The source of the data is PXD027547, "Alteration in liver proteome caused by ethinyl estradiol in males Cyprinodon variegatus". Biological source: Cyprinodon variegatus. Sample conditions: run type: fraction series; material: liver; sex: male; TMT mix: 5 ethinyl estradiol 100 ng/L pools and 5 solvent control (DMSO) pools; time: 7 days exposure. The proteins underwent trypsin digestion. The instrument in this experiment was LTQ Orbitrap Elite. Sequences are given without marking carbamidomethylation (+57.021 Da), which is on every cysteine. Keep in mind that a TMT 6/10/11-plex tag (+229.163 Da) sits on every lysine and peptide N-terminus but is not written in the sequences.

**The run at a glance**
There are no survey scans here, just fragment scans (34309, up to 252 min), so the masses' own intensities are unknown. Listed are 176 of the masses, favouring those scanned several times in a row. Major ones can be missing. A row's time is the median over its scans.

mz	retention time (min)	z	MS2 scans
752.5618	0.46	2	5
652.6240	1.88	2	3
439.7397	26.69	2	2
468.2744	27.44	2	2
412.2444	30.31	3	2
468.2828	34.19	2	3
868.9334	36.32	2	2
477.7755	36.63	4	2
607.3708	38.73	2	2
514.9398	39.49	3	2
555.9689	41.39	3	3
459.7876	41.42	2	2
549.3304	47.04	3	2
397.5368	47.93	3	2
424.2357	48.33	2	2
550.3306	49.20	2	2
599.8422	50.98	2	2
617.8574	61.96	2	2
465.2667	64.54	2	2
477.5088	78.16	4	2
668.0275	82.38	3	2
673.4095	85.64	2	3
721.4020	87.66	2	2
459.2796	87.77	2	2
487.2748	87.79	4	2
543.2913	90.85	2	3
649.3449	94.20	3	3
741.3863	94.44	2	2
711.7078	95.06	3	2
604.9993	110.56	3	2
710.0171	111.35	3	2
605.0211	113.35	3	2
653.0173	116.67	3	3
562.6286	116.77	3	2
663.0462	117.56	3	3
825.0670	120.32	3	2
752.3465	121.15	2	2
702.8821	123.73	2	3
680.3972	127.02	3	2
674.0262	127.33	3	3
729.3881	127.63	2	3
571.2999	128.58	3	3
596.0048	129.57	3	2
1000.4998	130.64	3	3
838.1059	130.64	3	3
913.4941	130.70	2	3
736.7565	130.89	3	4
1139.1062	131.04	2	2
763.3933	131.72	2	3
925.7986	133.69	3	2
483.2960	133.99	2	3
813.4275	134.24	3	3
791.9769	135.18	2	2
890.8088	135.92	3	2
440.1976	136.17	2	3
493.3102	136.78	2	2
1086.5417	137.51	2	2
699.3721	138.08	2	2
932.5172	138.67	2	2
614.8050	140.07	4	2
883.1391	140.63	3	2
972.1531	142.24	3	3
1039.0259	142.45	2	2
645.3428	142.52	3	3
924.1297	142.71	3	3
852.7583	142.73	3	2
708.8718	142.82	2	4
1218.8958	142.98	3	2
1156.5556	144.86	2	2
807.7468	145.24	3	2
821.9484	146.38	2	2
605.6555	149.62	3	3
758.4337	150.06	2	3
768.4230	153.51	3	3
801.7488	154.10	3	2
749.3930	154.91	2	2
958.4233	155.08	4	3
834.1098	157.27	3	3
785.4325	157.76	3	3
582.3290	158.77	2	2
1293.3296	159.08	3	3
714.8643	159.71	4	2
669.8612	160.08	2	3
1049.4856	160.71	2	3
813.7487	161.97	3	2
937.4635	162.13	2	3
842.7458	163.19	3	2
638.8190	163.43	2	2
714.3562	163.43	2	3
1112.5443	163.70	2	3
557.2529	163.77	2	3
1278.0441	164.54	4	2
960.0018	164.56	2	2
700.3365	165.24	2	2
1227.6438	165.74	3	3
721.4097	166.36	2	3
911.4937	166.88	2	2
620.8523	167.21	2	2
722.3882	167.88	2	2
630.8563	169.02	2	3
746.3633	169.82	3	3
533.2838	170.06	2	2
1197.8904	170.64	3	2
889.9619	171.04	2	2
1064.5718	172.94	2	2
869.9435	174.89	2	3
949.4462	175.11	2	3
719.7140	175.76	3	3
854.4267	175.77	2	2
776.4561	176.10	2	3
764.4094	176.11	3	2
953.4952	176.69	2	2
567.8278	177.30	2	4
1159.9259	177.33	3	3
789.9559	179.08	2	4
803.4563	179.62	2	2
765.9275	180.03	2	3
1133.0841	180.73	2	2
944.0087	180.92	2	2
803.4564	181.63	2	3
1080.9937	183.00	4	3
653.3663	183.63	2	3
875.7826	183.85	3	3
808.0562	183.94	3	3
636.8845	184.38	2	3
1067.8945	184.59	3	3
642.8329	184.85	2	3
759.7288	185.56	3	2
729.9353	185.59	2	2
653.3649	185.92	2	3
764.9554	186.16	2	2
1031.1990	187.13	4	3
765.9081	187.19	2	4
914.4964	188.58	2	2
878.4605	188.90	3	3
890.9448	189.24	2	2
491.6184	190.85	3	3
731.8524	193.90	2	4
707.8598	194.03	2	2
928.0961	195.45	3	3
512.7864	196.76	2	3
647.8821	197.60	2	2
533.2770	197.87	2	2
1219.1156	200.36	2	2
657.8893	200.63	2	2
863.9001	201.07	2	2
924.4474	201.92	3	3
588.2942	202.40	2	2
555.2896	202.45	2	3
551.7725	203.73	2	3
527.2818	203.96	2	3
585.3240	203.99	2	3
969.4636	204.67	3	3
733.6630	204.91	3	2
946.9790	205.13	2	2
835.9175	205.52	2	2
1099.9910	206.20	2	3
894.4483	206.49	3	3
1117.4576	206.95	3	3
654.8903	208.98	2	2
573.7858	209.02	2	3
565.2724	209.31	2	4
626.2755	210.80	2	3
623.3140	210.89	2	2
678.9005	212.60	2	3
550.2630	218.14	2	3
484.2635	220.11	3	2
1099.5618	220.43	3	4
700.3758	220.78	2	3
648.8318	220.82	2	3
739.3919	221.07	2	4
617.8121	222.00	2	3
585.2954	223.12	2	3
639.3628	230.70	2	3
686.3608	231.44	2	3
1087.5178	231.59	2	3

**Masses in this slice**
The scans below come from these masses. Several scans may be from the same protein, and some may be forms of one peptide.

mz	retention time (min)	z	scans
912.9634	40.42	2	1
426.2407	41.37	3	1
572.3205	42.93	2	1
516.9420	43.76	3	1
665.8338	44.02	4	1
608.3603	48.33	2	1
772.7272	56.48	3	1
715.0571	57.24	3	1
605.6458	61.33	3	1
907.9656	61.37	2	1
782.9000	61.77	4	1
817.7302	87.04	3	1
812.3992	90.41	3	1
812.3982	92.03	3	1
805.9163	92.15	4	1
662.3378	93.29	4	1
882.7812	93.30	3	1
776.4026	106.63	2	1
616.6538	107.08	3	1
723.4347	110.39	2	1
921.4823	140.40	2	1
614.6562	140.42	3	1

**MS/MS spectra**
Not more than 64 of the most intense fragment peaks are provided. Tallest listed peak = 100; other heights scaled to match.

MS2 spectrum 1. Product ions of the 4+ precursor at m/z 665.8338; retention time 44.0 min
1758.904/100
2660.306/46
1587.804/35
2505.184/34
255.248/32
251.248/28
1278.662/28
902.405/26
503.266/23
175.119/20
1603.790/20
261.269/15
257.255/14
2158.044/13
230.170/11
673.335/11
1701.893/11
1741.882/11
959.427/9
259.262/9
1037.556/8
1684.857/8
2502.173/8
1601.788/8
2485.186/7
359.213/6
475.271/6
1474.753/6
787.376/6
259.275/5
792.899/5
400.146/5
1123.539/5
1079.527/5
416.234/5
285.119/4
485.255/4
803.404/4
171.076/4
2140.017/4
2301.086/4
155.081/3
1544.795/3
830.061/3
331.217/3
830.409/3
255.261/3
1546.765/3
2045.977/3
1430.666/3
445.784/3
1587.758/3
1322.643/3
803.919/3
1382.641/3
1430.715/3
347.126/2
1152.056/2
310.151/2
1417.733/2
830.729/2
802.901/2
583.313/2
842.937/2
Suggested sequence: EGSP[+15.9949]GNDGP[+15.9949]P[+15.9949]GRP[+15.9949]GAP[+15.9949]GFKGDR
Certainty: 40%
Other contenders: something unlisted (prob. 60%)
Protein: Collagen, type I, alpha 2 (A0A3Q2FX51), if the peptide is right
Fragment assignments: {"171.076": "P[+15.9949]G internal", "175.119": "y1", "230.170": "whole tag", "285.119": "P[+15.9949]GN internal", "331.217": "a1", "359.213": "b1", "400.146": "P[+15.9949]GND internal", "416.234": "b2", "475.271": "a3", "485.255": "b3-H2O", "503.266": "b3", "673.335": "b5", "787.376": "b6", "842.937": "y14-NH3(2+)", "902.405": "b7", "959.427": "b8", "1079.527": "y19(2+)", "1684.857": "y14-NH3", "1701.893": "y14", "1741.882": "y15-NH3", "1758.904": "y15", "2140.017": "y19-H2O", "2158.044": "y19", "2660.306": "parent"}

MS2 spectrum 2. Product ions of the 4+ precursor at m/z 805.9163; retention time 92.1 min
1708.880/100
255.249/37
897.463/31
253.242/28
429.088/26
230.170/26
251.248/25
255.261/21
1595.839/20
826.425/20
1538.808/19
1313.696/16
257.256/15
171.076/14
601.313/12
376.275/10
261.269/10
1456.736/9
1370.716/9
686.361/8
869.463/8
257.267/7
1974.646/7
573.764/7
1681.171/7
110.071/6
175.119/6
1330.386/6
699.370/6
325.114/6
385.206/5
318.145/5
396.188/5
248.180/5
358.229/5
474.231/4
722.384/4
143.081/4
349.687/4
Suggested sequence: GEQGPAGAP[+15.9949]GFQGLP[+15.9949]GPAGPAGEAGKP[+15.9949]GER
Certainty: 35%
Other contenders: something unlisted (prob. 65%)
Protein: Collagen, type I, alpha 2 (A0A3Q2FX51), if the peptide is right
Fragment assignments: {"143.081": "P[+15.9949]G-CO internal", "171.076": "P[+15.9949]G internal", "175.119": "y1", "230.170": "whole tag", "318.145": "P[+15.9949]GF internal", "396.188": "P[+15.9949]GPAG internal", "474.231": "y4", "601.313": "b4", "826.425": "b7", "869.463": "a8", "897.463": "b8", "1313.696": "y11", "1370.716": "y12", "1538.808": "y14", "1595.839": "y15", "1708.880": "y16"}

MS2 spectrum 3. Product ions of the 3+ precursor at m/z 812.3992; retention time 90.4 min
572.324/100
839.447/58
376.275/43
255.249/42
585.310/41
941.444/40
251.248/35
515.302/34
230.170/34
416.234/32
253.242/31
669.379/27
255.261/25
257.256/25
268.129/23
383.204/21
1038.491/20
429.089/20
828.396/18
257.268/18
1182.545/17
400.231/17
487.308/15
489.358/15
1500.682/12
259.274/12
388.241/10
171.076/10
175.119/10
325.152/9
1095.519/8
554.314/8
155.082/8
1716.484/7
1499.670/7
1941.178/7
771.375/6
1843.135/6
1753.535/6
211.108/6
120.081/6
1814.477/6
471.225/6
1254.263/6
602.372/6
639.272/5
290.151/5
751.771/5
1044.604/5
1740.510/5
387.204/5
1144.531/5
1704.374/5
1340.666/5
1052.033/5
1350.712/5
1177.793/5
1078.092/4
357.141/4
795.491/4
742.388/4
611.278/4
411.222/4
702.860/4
Suggested sequence: GEVGPP[+15.9949]GPP[+15.9949]GFSGPP[+15.9949]GADGQPGAR
Certainty: 70%
Other contenders: something unlisted (prob. 30%)
Protein: Collagen, type I, alpha 2 (A0A3Q2FX51), if the peptide is right
Fragment assignments: {"120.081": "immonium F", "155.082": "GP internal", "171.076": "P[+15.9949]G internal", "175.119": "y1", "211.108": "PP[+15.9949] internal", "230.170": "whole tag", "268.129": "GPP[+15.9949] internal", "325.152": "GPP[+15.9949]G internal", "357.141": "P[+15.9949]GAD internal", "383.204": "y4-NH3", "388.241": "a2", "400.231": "y4", "416.234": "b2", "471.225": "y10(2+)", "487.308": "a3", "515.302": "b3", "554.314": "b4-H2O", "572.324": "b4", "585.310": "y6", "669.379": "b5", "771.375": "y8", "828.396": "y9", "839.447": "b7", "941.444": "y10", "1038.491": "y11", "1095.519": "y12", "1182.545": "y13", "1340.666": "b12"}

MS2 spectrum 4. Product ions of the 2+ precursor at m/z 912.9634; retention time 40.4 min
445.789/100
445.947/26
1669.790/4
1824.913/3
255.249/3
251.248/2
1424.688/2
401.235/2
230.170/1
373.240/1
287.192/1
Suggested sequence: GNP[+15.9949]GSAGATGPQGQAGPR
Certainty: 30%
Other contenders: something unlisted (prob. 70%)
Protein: Collagen, type I, alpha 2 (A0A3Q2FX51), if the peptide is right
Fragment assignments: {"230.170": "whole tag", "287.192": "b1", "373.240": "a2", "401.235": "b2", "1424.688": "y16", "1824.913": "parent"}

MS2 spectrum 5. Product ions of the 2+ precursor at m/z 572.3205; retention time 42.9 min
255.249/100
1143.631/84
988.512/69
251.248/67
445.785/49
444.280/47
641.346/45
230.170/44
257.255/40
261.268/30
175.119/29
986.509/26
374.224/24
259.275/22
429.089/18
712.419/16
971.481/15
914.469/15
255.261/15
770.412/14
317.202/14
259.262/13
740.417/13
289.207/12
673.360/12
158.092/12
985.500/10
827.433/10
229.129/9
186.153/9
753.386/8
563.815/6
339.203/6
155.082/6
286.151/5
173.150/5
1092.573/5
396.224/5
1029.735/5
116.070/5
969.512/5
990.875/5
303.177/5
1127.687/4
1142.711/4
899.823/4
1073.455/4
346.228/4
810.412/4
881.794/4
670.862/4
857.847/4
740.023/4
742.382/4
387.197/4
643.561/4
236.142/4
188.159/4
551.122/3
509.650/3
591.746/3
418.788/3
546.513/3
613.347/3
Suggested sequence: SGPP[+15.9949]GVTGAR
Certainty: 75%
Other contenders: something unlisted (prob. 25%)
Protein: Collagen, type I, alpha 2 (A0A3Q2FX51), if the peptide is right
Fragment assignments: {"158.092": "y1-NH3", "175.119": "y1", "229.129": "y2-NH3", "230.170": "whole tag", "286.151": "y3-NH3", "289.207": "a1", "303.177": "y3", "317.202": "b1", "346.228": "a2", "374.224": "b2", "387.197": "y4-NH3", "613.347": "a5", "641.346": "b5", "673.360": "y7", "712.419": "a6", "740.417": "b6", "753.386": "y8-NH3", "770.412": "y8", "810.412": "y9-NH3", "827.433": "y9", "969.512": "b9", "1143.631": "parent"}

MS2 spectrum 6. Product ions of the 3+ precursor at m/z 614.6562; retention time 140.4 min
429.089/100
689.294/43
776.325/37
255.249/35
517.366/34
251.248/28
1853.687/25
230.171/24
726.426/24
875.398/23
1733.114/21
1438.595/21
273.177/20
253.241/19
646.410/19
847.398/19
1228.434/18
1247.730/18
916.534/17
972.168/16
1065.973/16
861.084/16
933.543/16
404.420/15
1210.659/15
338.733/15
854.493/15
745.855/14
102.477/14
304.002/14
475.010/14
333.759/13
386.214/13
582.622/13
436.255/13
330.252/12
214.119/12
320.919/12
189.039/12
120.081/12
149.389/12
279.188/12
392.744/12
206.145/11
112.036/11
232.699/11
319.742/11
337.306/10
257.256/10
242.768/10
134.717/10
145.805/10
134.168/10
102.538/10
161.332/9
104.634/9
Suggested sequence: DNDDSVIQLLNPNR
Certainty: 90%
Protein: Cell adhesion molecule 1 (A0A3Q2EFC9)
Fragment assignments: {"230.171": "whole tag", "386.214": "y3", "689.294": "b4", "726.426": "y6", "776.325": "b5", "847.398": "a6", "854.493": "y7", "875.398": "b6"}

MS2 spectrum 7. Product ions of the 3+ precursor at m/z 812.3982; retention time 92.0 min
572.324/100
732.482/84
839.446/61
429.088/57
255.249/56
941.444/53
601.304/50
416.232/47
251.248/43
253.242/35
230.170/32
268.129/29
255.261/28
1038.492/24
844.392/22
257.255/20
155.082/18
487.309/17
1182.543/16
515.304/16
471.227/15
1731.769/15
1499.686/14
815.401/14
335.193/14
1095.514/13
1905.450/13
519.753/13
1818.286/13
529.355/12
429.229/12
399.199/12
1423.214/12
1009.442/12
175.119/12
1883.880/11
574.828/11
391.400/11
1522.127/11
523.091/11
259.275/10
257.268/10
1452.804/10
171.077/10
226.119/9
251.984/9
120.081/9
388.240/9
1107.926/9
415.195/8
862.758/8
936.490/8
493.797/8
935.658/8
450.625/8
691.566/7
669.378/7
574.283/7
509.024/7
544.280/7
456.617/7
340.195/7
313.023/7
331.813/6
Suggested sequence: GEVGPP[+15.9949]GPP[+15.9949]GFSGPPGADGQP[+15.9949]GAR
Certainty: 75%
Other contenders: something unlisted (prob. 25%)
Protein: Collagen, type I, alpha 2 (A0A3Q2FX51), if the peptide is right
Fragment assignments: {"120.081": "immonium F", "155.082": "GP internal", "171.077": "P[+15.9949]G internal", "175.119": "y1", "226.119": "PGA internal", "230.170": "whole tag", "268.129": "GPP[+15.9949] internal", "388.240": "a2", "399.199": "y4-NH3", "415.195": "PP[+15.9949]GF internal", "416.232": "b2", "471.227": "y10(2+)", "487.309": "a3", "515.304": "b3", "519.753": "y11(2+)", "544.280": "y5", "572.324": "b4", "601.304": "y6", "669.378": "b5", "839.446": "b7", "844.392": "y9", "936.490": "b8", "941.444": "y10", "1038.492": "y11", "1095.514": "y12", "1182.543": "y13", "1499.686": "y16"}

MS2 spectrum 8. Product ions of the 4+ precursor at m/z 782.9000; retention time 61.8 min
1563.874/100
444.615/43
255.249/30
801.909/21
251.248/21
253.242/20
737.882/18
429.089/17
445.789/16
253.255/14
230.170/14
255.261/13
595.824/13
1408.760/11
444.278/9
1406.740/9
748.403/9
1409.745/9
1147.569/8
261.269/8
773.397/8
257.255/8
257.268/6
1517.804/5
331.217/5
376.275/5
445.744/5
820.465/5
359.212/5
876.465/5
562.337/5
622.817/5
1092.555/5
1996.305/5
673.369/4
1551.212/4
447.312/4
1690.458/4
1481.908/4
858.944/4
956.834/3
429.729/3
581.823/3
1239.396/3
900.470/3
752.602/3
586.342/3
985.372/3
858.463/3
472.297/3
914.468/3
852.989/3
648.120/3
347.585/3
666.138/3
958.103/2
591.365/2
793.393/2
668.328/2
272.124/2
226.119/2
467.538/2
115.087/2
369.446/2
Suggested sequence: GDTGSKGEP[+15.9949]GNAGPQGPP[+15.9949]GTQGEEGK
Certainty: 35%
Other contenders: something unlisted (prob. 65%)
Protein: Collagen, type I, alpha 2 (A0A3Q2FX51), if the peptide is right
Fragment assignments: {"230.170": "whole tag", "376.275": "y1", "429.729": "y6-H2O(2+)", "562.337": "y3", "595.824": "b8(2+)", "622.817": "y10(2+)", "673.369": "y4-H2O", "737.882": "b11(2+)", "748.403": "y5", "773.397": "b12(2+)", "793.393": "b13-NH3(2+)", "801.909": "b13(2+)", "858.463": "y6-H2O", "876.465": "y6", "914.468": "b15(2+)", "1147.569": "y9"}

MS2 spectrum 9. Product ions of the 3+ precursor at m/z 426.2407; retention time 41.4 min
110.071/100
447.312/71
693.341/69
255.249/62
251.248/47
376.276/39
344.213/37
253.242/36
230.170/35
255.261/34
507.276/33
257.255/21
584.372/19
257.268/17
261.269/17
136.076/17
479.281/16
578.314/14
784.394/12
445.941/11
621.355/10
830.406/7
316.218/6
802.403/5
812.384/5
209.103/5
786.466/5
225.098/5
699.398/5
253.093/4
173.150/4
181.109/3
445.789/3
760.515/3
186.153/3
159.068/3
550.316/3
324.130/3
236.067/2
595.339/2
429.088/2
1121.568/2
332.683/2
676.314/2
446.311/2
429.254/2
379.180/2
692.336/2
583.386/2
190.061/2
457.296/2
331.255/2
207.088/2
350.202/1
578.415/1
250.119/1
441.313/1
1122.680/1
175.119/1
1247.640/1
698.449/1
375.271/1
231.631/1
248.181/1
Suggested sequence: NYADHAK
Certainty: 99%
Protein: Oxaloacetate tautomerase FAHD1, mitochondrial (A0A3Q2DQ84)
Fragment assignments: {"110.071": "immonium H", "136.076": "immonium Y", "181.109": "HA-CO internal", "209.103": "HA internal", "225.098": "DH-CO internal", "230.170": "whole tag", "253.093": "DH internal", "316.218": "a1", "324.130": "ADH internal", "344.213": "b1", "350.202": "y4(2+)", "376.276": "y1", "447.312": "y2", "479.281": "a2", "507.276": "b2", "550.316": "a3", "578.314": "b3", "584.372": "y3", "676.314": "b4-NH3", "693.341": "b4", "699.398": "y4", "802.403": "a5", "812.384": "b5-H2O", "830.406": "b5"}

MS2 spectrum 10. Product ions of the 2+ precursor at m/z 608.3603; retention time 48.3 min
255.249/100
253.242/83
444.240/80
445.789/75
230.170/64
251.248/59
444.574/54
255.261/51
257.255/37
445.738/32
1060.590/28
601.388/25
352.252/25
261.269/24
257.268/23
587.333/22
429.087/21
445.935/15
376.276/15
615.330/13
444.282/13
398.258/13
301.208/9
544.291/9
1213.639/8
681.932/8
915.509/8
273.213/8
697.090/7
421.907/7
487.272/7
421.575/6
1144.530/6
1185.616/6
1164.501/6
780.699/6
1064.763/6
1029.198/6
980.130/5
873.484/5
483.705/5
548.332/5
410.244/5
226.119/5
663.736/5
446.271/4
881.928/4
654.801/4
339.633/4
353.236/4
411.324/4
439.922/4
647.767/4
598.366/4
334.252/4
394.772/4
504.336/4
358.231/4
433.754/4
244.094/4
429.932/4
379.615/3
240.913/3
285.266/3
Suggested sequence: AGEGAPQK
Certainty: 90%
Protein: Cell adhesion molecule 1 (A0A3Q2EFC9)
Fragment assignments: {"230.170": "whole tag", "273.213": "a1", "301.208": "b1", "358.231": "b2", "376.276": "y1", "487.272": "b3", "504.336": "y2", "544.291": "b4", "587.333": "a5", "601.388": "y3", "615.330": "b5", "915.509": "y7"}

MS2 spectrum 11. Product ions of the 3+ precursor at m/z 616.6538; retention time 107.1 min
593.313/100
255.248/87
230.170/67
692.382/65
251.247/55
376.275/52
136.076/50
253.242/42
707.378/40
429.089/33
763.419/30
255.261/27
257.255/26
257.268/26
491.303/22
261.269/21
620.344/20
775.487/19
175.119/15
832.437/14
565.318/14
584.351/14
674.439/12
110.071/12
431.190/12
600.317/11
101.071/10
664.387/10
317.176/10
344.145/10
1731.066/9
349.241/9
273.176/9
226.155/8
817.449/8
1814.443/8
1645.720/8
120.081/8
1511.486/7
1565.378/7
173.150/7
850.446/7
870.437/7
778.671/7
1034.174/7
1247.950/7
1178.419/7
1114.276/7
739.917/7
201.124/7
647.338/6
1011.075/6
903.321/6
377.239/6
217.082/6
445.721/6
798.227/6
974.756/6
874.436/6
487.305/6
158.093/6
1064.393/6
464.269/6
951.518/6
Suggested sequence: FSEVASQYSEDK
Certainty: 99%
Protein: Peptidyl-prolyl cis-trans isomerase (A0A3Q2CZ22)
Fragment assignments: {"101.071": "immonium Q", "120.081": "immonium F", "136.076": "immonium Y", "230.170": "whole tag", "349.241": "a1", "376.275": "y1", "377.239": "b1", "464.269": "b2", "491.303": "y2", "565.318": "a3", "593.313": "b3", "620.344": "y3", "664.387": "a4", "692.382": "b4", "707.378": "y4", "763.419": "b5", "832.437": "b6-H2O", "850.446": "b6", "870.437": "y5"}

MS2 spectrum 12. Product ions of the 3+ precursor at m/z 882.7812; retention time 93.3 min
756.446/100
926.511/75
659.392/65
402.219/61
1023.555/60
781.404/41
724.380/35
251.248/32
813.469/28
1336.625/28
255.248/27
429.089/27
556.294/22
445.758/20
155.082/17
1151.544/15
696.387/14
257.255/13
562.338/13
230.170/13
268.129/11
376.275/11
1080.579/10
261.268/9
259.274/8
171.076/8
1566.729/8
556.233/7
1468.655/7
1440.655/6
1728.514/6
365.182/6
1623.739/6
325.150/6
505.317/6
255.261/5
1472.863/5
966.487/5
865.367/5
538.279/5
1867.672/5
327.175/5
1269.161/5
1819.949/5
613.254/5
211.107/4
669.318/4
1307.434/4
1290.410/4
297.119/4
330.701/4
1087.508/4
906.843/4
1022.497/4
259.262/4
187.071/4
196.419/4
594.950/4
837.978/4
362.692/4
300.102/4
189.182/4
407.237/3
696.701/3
Suggested sequence: GDPGPAGPSGEQGMVGPP[+15.9949]GPPGEK
Certainty: 99%
Protein: Collagen, type I, alpha 2 (A0A3Q2FX51)
Fragment assignments: {"155.082": "PG internal", "171.076": "P[+15.9949]G internal", "187.071": "GE internal", "211.107": "PP[+15.9949] internal", "230.170": "whole tag", "268.129": "GPP[+15.9949] internal", "325.150": "GPP[+15.9949]G internal", "365.182": "PP[+15.9949]GP internal", "376.275": "y1", "402.219": "b2", "407.237": "y6(2+)", "505.317": "y2", "538.279": "b4-H2O", "556.233": "PSGEQG internal", "556.294": "b4", "562.338": "y3", "659.392": "y4", "696.387": "a6", "724.380": "b6", "756.446": "y5", "781.404": "b7", "813.469": "y6", "926.511": "y7", "1022.497": "b10", "1023.555": "y8", "1080.579": "y9", "1151.544": "b11", "1336.625": "b13", "1566.729": "b15", "1623.739": "b16"}

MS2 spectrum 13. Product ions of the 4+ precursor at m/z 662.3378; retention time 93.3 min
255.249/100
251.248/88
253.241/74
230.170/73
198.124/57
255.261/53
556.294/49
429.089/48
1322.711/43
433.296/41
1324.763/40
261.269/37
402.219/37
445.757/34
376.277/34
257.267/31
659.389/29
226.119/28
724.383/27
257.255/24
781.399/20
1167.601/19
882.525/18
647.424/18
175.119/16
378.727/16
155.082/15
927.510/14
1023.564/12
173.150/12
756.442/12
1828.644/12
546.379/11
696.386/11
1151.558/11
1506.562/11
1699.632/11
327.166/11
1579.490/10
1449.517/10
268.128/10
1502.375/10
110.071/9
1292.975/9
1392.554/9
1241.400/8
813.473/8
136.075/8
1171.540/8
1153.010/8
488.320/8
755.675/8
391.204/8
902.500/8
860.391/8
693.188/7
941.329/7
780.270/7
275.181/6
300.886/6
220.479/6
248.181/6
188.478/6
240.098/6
The same neutral mass as scan 12, in a different charge state and at about the same time. A modification may sit on another residue here, which would move the fragments between the two sites. Recurring here: that scan's b4, b6, b7, b11, y1, y4, y5 and y6.
Suggested sequence: GDPGPAGPSGEQGM[+15.9949]VGPPGPPGEK
Certainty: 75%
Other contenders: GDPGPAGPSGEQGMVGPP[+15.9949]GPPGEK (prob. 15%); something unlisted (prob. 10%)
Localization is not certain.
Protein: Collagen, type I, alpha 2 (A0A3Q2FX51)
Fragment assignments (first sequence): {"230.170": "whole tag", "376.277": "y1", "378.727": "y5(2+)", "402.219": "b2", "556.294": "b4", "659.389": "y4", "696.386": "a6", "724.383": "b6", "756.442": "y5", "781.399": "b7", "813.473": "y6", "1151.558": "b11"}

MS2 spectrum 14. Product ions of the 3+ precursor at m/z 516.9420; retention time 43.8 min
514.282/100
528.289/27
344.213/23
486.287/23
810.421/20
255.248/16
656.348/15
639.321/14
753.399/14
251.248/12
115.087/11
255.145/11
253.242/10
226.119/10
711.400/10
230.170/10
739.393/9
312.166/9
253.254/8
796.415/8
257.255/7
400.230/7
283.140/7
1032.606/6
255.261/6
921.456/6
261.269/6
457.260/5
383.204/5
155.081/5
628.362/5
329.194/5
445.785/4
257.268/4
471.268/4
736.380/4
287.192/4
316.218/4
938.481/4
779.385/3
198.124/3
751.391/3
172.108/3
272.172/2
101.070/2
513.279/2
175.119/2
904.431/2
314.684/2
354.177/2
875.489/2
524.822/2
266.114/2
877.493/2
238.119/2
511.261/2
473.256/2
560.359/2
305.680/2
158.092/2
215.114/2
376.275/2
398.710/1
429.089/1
Suggested sequence: GGP[+15.9949]GPQGPQGAAGPR
Certainty: 90%
Protein: Collagen, type I, alpha 2 (A0A3Q2FX51)
Fragment assignments: {"101.070": "immonium Q", "155.081": "GP internal", "158.092": "y1-NH3", "175.119": "y1", "198.124": "PQ-CO internal", "226.119": "PQ internal", "230.170": "whole tag", "255.145": "y2-NH3", "272.172": "y2", "283.140": "GPQ internal", "287.192": "b1", "312.166": "y3-NH3", "316.218": "a2", "329.194": "y3", "344.213": "b2", "354.177": "PQGA internal", "383.204": "y4-NH3", "400.230": "y4", "457.260": "b3", "471.268": "y5", "486.287": "a4", "511.261": "parent-NH3(3+)", "514.282": "b4", "528.289": "y6", "639.321": "y7-NH3", "656.348": "y7", "711.400": "a6", "736.380": "y8-NH3", "739.393": "b6", "753.399": "y8", "779.385": "b7-NH3", "796.415": "b7", "810.421": "y9", "921.456": "y10-NH3", "938.481": "y10"}

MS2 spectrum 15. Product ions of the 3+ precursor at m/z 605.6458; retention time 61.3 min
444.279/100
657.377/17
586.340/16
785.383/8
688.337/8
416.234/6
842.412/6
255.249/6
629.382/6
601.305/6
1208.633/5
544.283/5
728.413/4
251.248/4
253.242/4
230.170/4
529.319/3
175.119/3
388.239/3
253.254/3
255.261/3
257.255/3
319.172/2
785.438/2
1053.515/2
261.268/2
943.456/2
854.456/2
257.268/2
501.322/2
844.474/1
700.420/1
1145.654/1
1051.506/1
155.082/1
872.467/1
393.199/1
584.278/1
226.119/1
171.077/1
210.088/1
Suggested sequence: GEIGAAGSTGPSGPQGSR
Certainty: 99%
Protein: Collagen, type I, alpha 2 (A0A3Q2FX51)
Fragment assignments: {"175.119": "y1", "230.170": "whole tag", "319.172": "y3", "388.239": "a2", "393.199": "y8(2+)", "416.234": "b2", "501.322": "a3", "529.319": "b3", "544.283": "y5", "584.278": "y6-NH3", "586.340": "b4", "601.305": "y6", "629.382": "a5", "657.377": "b5", "688.337": "y7", "700.420": "a6", "728.413": "b6", "785.383": "y8", "785.438": "b7", "842.412": "y9", "844.474": "a8", "854.456": "b8-H2O", "872.467": "b8", "943.456": "y10"}

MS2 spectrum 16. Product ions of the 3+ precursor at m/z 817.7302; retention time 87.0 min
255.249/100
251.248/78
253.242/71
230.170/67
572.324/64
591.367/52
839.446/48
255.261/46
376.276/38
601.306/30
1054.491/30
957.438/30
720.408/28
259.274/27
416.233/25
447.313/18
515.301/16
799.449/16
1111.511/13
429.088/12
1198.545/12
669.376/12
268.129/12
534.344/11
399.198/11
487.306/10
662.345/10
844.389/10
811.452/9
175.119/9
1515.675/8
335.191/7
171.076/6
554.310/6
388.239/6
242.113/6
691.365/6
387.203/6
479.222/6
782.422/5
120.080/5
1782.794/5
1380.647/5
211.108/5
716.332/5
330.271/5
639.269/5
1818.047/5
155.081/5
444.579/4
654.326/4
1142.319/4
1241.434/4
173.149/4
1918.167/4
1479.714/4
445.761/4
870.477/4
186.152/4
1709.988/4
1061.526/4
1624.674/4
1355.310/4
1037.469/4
Suggested sequence: GEVGPP[+15.9949]GPP[+15.9949]GFSGPP[+15.9949]GADGQP[+15.9949]GAR
Certainty: 75%
Other contenders: something unlisted (prob. 25%)
Protein: Collagen, type I, alpha 2 (A0A3Q2FX51), if the peptide is right
Fragment assignments: {"120.080": "immonium F", "175.119": "y1", "230.170": "whole tag", "242.113": "SGP internal", "268.129": "GPP[+15.9949] internal", "388.239": "a2", "399.198": "y4-NH3", "416.233": "b2", "479.222": "y10(2+)", "487.306": "a3", "515.301": "b3", "554.310": "b4-H2O", "572.324": "b4", "601.306": "y6", "669.376": "b5", "716.332": "y7", "782.422": "b6", "811.452": "a7", "839.446": "b7", "844.389": "y9", "957.438": "y10", "1037.469": "y11-NH3", "1054.491": "y11", "1111.511": "y12", "1198.545": "y13", "1515.675": "y16", "1782.794": "y19"}

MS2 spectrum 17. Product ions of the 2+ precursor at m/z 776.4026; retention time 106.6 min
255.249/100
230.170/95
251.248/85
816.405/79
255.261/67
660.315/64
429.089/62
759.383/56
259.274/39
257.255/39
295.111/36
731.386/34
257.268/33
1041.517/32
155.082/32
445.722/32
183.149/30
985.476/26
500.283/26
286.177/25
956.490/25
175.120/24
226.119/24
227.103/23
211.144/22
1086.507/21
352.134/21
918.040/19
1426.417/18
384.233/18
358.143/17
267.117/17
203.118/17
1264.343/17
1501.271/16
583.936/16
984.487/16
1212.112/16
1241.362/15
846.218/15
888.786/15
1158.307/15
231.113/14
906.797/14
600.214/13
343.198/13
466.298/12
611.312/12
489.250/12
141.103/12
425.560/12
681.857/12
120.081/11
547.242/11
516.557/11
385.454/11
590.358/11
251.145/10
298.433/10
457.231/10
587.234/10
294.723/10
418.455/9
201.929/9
Suggested sequence: GSDGNVGPAGPAGPLG
Certainty: 99%
Protein: Collagen, type I, alpha 2 (A0A3Q2FX51)
Fragment assignments: {"230.170": "whole tag", "286.177": "y3", "343.198": "y4", "489.250": "b3", "660.315": "b5", "731.386": "a6", "759.383": "b6", "816.405": "b7", "984.487": "b9", "1041.517": "b10"}

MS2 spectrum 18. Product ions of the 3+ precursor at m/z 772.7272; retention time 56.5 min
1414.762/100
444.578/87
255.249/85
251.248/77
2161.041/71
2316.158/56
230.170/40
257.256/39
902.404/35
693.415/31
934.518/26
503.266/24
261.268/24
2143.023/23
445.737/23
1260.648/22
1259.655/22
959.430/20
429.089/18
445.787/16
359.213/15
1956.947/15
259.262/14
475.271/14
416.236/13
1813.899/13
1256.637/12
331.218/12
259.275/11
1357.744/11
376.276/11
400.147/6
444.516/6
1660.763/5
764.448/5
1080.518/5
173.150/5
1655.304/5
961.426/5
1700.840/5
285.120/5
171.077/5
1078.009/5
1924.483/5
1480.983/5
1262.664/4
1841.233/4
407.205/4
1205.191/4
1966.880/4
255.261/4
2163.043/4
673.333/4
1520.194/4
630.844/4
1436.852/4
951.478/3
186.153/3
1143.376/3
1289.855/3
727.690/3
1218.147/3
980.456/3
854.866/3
Suggested sequence: EGSP[+15.9949]GNDGPP[+15.9949]GRP[+15.9949]GAP[+15.9949]GFK
Certainty: 75%
Other contenders: something unlisted (prob. 25%)
Protein: Collagen, type I, alpha 2 (A0A3Q2FX51), if the peptide is right
Fragment assignments: {"230.170": "whole tag", "285.120": "P[+15.9949]GN internal", "331.218": "a1", "359.213": "b1", "376.276": "y1", "400.147": "P[+15.9949]GND internal", "416.236": "b2", "475.271": "a3", "503.266": "b3", "630.844": "y10(2+)", "673.333": "b5", "693.415": "y4", "764.448": "y5", "902.404": "b7", "934.518": "y7", "959.430": "b8", "1357.744": "y11", "1414.762": "y12", "1700.840": "y15", "1813.899": "y16", "2316.158": "parent"}

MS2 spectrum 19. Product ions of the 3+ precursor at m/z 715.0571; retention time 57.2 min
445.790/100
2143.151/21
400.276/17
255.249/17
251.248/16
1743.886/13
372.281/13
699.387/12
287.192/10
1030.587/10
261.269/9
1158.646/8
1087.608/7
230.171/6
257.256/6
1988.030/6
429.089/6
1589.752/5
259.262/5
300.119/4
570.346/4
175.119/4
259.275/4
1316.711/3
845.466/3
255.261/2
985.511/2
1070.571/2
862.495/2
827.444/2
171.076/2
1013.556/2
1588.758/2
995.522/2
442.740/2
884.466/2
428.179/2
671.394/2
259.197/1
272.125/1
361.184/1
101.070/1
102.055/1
Suggested sequence: GIP[+15.9949]GEQGTAGP[+15.9949]AGAKGER
Certainty: 75%
Other contenders: something unlisted (prob. 25%)
Protein: Collagen, type I, alpha 2 (A0A3Q2FX51), if the peptide is right
Fragment assignments: {"101.070": "immonium Q", "102.055": "immonium E", "175.119": "y1", "230.171": "whole tag", "259.197": "a1", "287.192": "b1", "300.119": "P[+15.9949]GE internal", "361.184": "y3", "372.281": "a2", "400.276": "b2", "428.179": "P[+15.9949]GEQ internal", "570.346": "b4", "671.394": "a5", "699.387": "b5", "827.444": "b6", "884.466": "b7", "985.511": "b8", "1013.556": "y8-NH3", "1030.587": "y8", "1087.608": "y9", "1158.646": "y10", "1316.711": "y12", "1743.886": "y16", "2143.151": "parent"}

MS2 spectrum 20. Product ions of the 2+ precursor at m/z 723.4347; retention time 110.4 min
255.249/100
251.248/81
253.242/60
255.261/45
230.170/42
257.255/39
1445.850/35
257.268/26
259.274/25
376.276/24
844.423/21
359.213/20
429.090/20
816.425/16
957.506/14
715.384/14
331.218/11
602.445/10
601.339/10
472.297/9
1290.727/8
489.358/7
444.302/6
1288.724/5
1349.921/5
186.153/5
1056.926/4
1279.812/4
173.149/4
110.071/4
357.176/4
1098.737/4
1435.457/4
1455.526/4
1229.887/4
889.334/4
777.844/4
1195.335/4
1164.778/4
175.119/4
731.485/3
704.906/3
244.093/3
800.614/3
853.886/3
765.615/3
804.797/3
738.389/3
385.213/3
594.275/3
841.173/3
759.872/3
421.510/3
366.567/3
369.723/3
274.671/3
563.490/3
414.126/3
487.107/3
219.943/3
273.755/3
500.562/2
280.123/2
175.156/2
Suggested sequence: ELENELIK
Certainty: 95%
Protein: Ubiquitin-like modifier-activating enzyme 5 (A0A3Q2DNS5)
Fragment assignments: {"230.170": "whole tag", "331.218": "a1", "359.213": "b1", "376.276": "y1", "444.302": "a2", "472.297": "b2", "489.358": "y2", "601.339": "b3", "602.445": "y3", "715.384": "b4", "731.485": "y4", "816.425": "a5", "844.423": "b5", "957.506": "b6"}

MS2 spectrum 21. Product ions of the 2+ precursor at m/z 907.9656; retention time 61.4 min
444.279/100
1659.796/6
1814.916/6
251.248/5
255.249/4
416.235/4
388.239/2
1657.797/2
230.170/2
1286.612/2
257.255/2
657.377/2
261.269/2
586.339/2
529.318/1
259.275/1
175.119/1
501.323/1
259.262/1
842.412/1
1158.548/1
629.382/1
Same neutral mass as scan 15, at another charge and at about the same time. Recurring here: scan 15's b2, b3, b4, b5, y1 and y9.
Suggested sequence: GEIGAAGSTGPSGPQGSR
Certainty: 90%
Protein: Collagen, type I, alpha 2 (A0A3Q2FX51)
Fragment assignments: {"175.119": "y1", "230.170": "whole tag", "388.239": "a2", "416.235": "b2", "501.323": "a3", "529.318": "b3", "586.339": "b4", "629.382": "a5", "657.377": "b5", "842.412": "y9", "1158.548": "y13", "1286.612": "y15", "1814.916": "parent"}

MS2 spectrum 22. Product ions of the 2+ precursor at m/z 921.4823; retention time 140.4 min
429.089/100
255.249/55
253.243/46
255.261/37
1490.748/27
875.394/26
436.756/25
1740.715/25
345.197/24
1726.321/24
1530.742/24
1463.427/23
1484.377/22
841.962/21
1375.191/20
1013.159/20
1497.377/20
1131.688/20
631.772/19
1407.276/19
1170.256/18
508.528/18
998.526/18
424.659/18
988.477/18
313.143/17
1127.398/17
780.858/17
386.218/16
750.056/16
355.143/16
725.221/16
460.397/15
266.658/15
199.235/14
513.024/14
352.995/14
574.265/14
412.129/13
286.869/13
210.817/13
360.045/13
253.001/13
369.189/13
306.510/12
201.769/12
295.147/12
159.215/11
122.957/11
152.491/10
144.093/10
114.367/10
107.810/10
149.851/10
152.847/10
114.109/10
Suggested sequence: DNDDSVIQLLNPNR
Certainty: 90%
Protein: Cell adhesion molecule 1 (A0A3Q2EFC9)
Fragment assignments: {"345.197": "b1", "369.189": "y3-NH3", "386.218": "y3", "574.265": "b3", "875.394": "b6", "988.477": "b7"}

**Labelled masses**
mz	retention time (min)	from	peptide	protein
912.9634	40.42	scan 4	GNP[+15.9949]GSAGATGPQGQAGPR (only a guess)	Collagen, type I, alpha 2 (A0A3Q2FX51), if the peptide is right
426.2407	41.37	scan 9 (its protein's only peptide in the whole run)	NYADHAK	Oxaloacetate tautomerase FAHD1, mitochondrial (A0A3Q2DQ84) (rests on one peptide)
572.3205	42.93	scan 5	SGPP[+15.9949]GVTGAR (uncertain)	Collagen, type I, alpha 2 (A0A3Q2FX51), if the peptide is right
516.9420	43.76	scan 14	GGP[+15.9949]GPQGPQGAAGPR	Collagen, type I, alpha 2 (A0A3Q2FX51)
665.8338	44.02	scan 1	EGSP[+15.9949]GNDGP[+15.9949]P[+15.9949]GRP[+15.9949]GAP[+15.9949]GFKGDR (only a guess)	Collagen, type I, alpha 2 (A0A3Q2FX51), if the peptide is right
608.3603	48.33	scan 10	AGEGAPQK	Cell adhesion molecule 1 (A0A3Q2EFC9)
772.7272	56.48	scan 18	EGSP[+15.9949]GNDGPP[+15.9949]GRP[+15.9949]GAP[+15.9949]GFK (uncertain)	Collagen, type I, alpha 2 (A0A3Q2FX51), if the peptide is right
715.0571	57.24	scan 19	GIP[+15.9949]GEQGTAGP[+15.9949]AGAKGER (uncertain)	Collagen, type I, alpha 2 (A0A3Q2FX51), if the peptide is right
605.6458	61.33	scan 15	GEIGAAGSTGPSGPQGSR	Collagen, type I, alpha 2 (A0A3Q2FX51)
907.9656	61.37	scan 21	GEIGAAGSTGPSGPQGSR	Collagen, type I, alpha 2 (A0A3Q2FX51)
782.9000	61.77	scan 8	GDTGSKGEP[+15.9949]GNAGPQGPP[+15.9949]GTQGEEGK (only a guess)	Collagen, type I, alpha 2 (A0A3Q2FX51), if the peptide is right
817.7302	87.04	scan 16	GEVGPP[+15.9949]GPP[+15.9949]GFSGPP[+15.9949]GADGQP[+15.9949]GAR (uncertain)	Collagen, type I, alpha 2 (A0A3Q2FX51), if the peptide is right
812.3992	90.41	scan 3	GEVGPP[+15.9949]GPP[+15.9949]GFSGPP[+15.9949]GADGQPGAR (uncertain)	Collagen, type I, alpha 2 (A0A3Q2FX51), if the peptide is right
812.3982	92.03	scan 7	GEVGPP[+15.9949]GPP[+15.9949]GFSGPPGADGQP[+15.9949]GAR (uncertain)	Collagen, type I, alpha 2 (A0A3Q2FX51), if the peptide is right
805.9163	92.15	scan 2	GEQGPAGAP[+15.9949]GFQGLP[+15.9949]GPAGPAGEAGKP[+15.9949]GER (only a guess)	Collagen, type I, alpha 2 (A0A3Q2FX51), if the peptide is right
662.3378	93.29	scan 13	GDPGPAGPSGEQGM[+15.9949]VGPPGPPGEK (site uncertain)	Collagen, type I, alpha 2 (A0A3Q2FX51)
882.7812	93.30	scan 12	GDPGPAGPSGEQGMVGPP[+15.9949]GPPGEK	Collagen, type I, alpha 2 (A0A3Q2FX51)
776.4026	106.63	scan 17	GSDGNVGPAGPAGPLG	Collagen, type I, alpha 2 (A0A3Q2FX51)
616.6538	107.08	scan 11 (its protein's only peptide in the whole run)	FSEVASQYSEDK	Peptidyl-prolyl cis-trans isomerase (A0A3Q2CZ22) (rests on one peptide)
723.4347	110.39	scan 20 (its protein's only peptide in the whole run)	ELENELIK	Ubiquitin-like modifier-activating enzyme 5 (A0A3Q2DNS5) (rests on one peptide)
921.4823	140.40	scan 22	DNDDSVIQLLNPNR	Cell adhesion molecule 1 (A0A3Q2EFC9)
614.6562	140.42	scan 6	DNDDSVIQLLNPNR	Cell adhesion molecule 1 (A0A3Q2EFC9)

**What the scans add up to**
- Scans 6, 10 and 22: 2 peptides of Cell adhesion molecule 1 (A0A3Q2EFC9). These scans cover residues 59-72 and 325-332 of its 403 residues.
- Scans 12, 13, 14, 15, 17 and 21: 4 peptides of Collagen, type I, alpha 2 (A0A3Q2FX51). These scans cover residues 208-223, 238-255, 301-315 and 779-802 of its 1318 residues. Scans 1, 2, 3, 4, 5, 7, 8, 16, 18 and 19 may belong here too.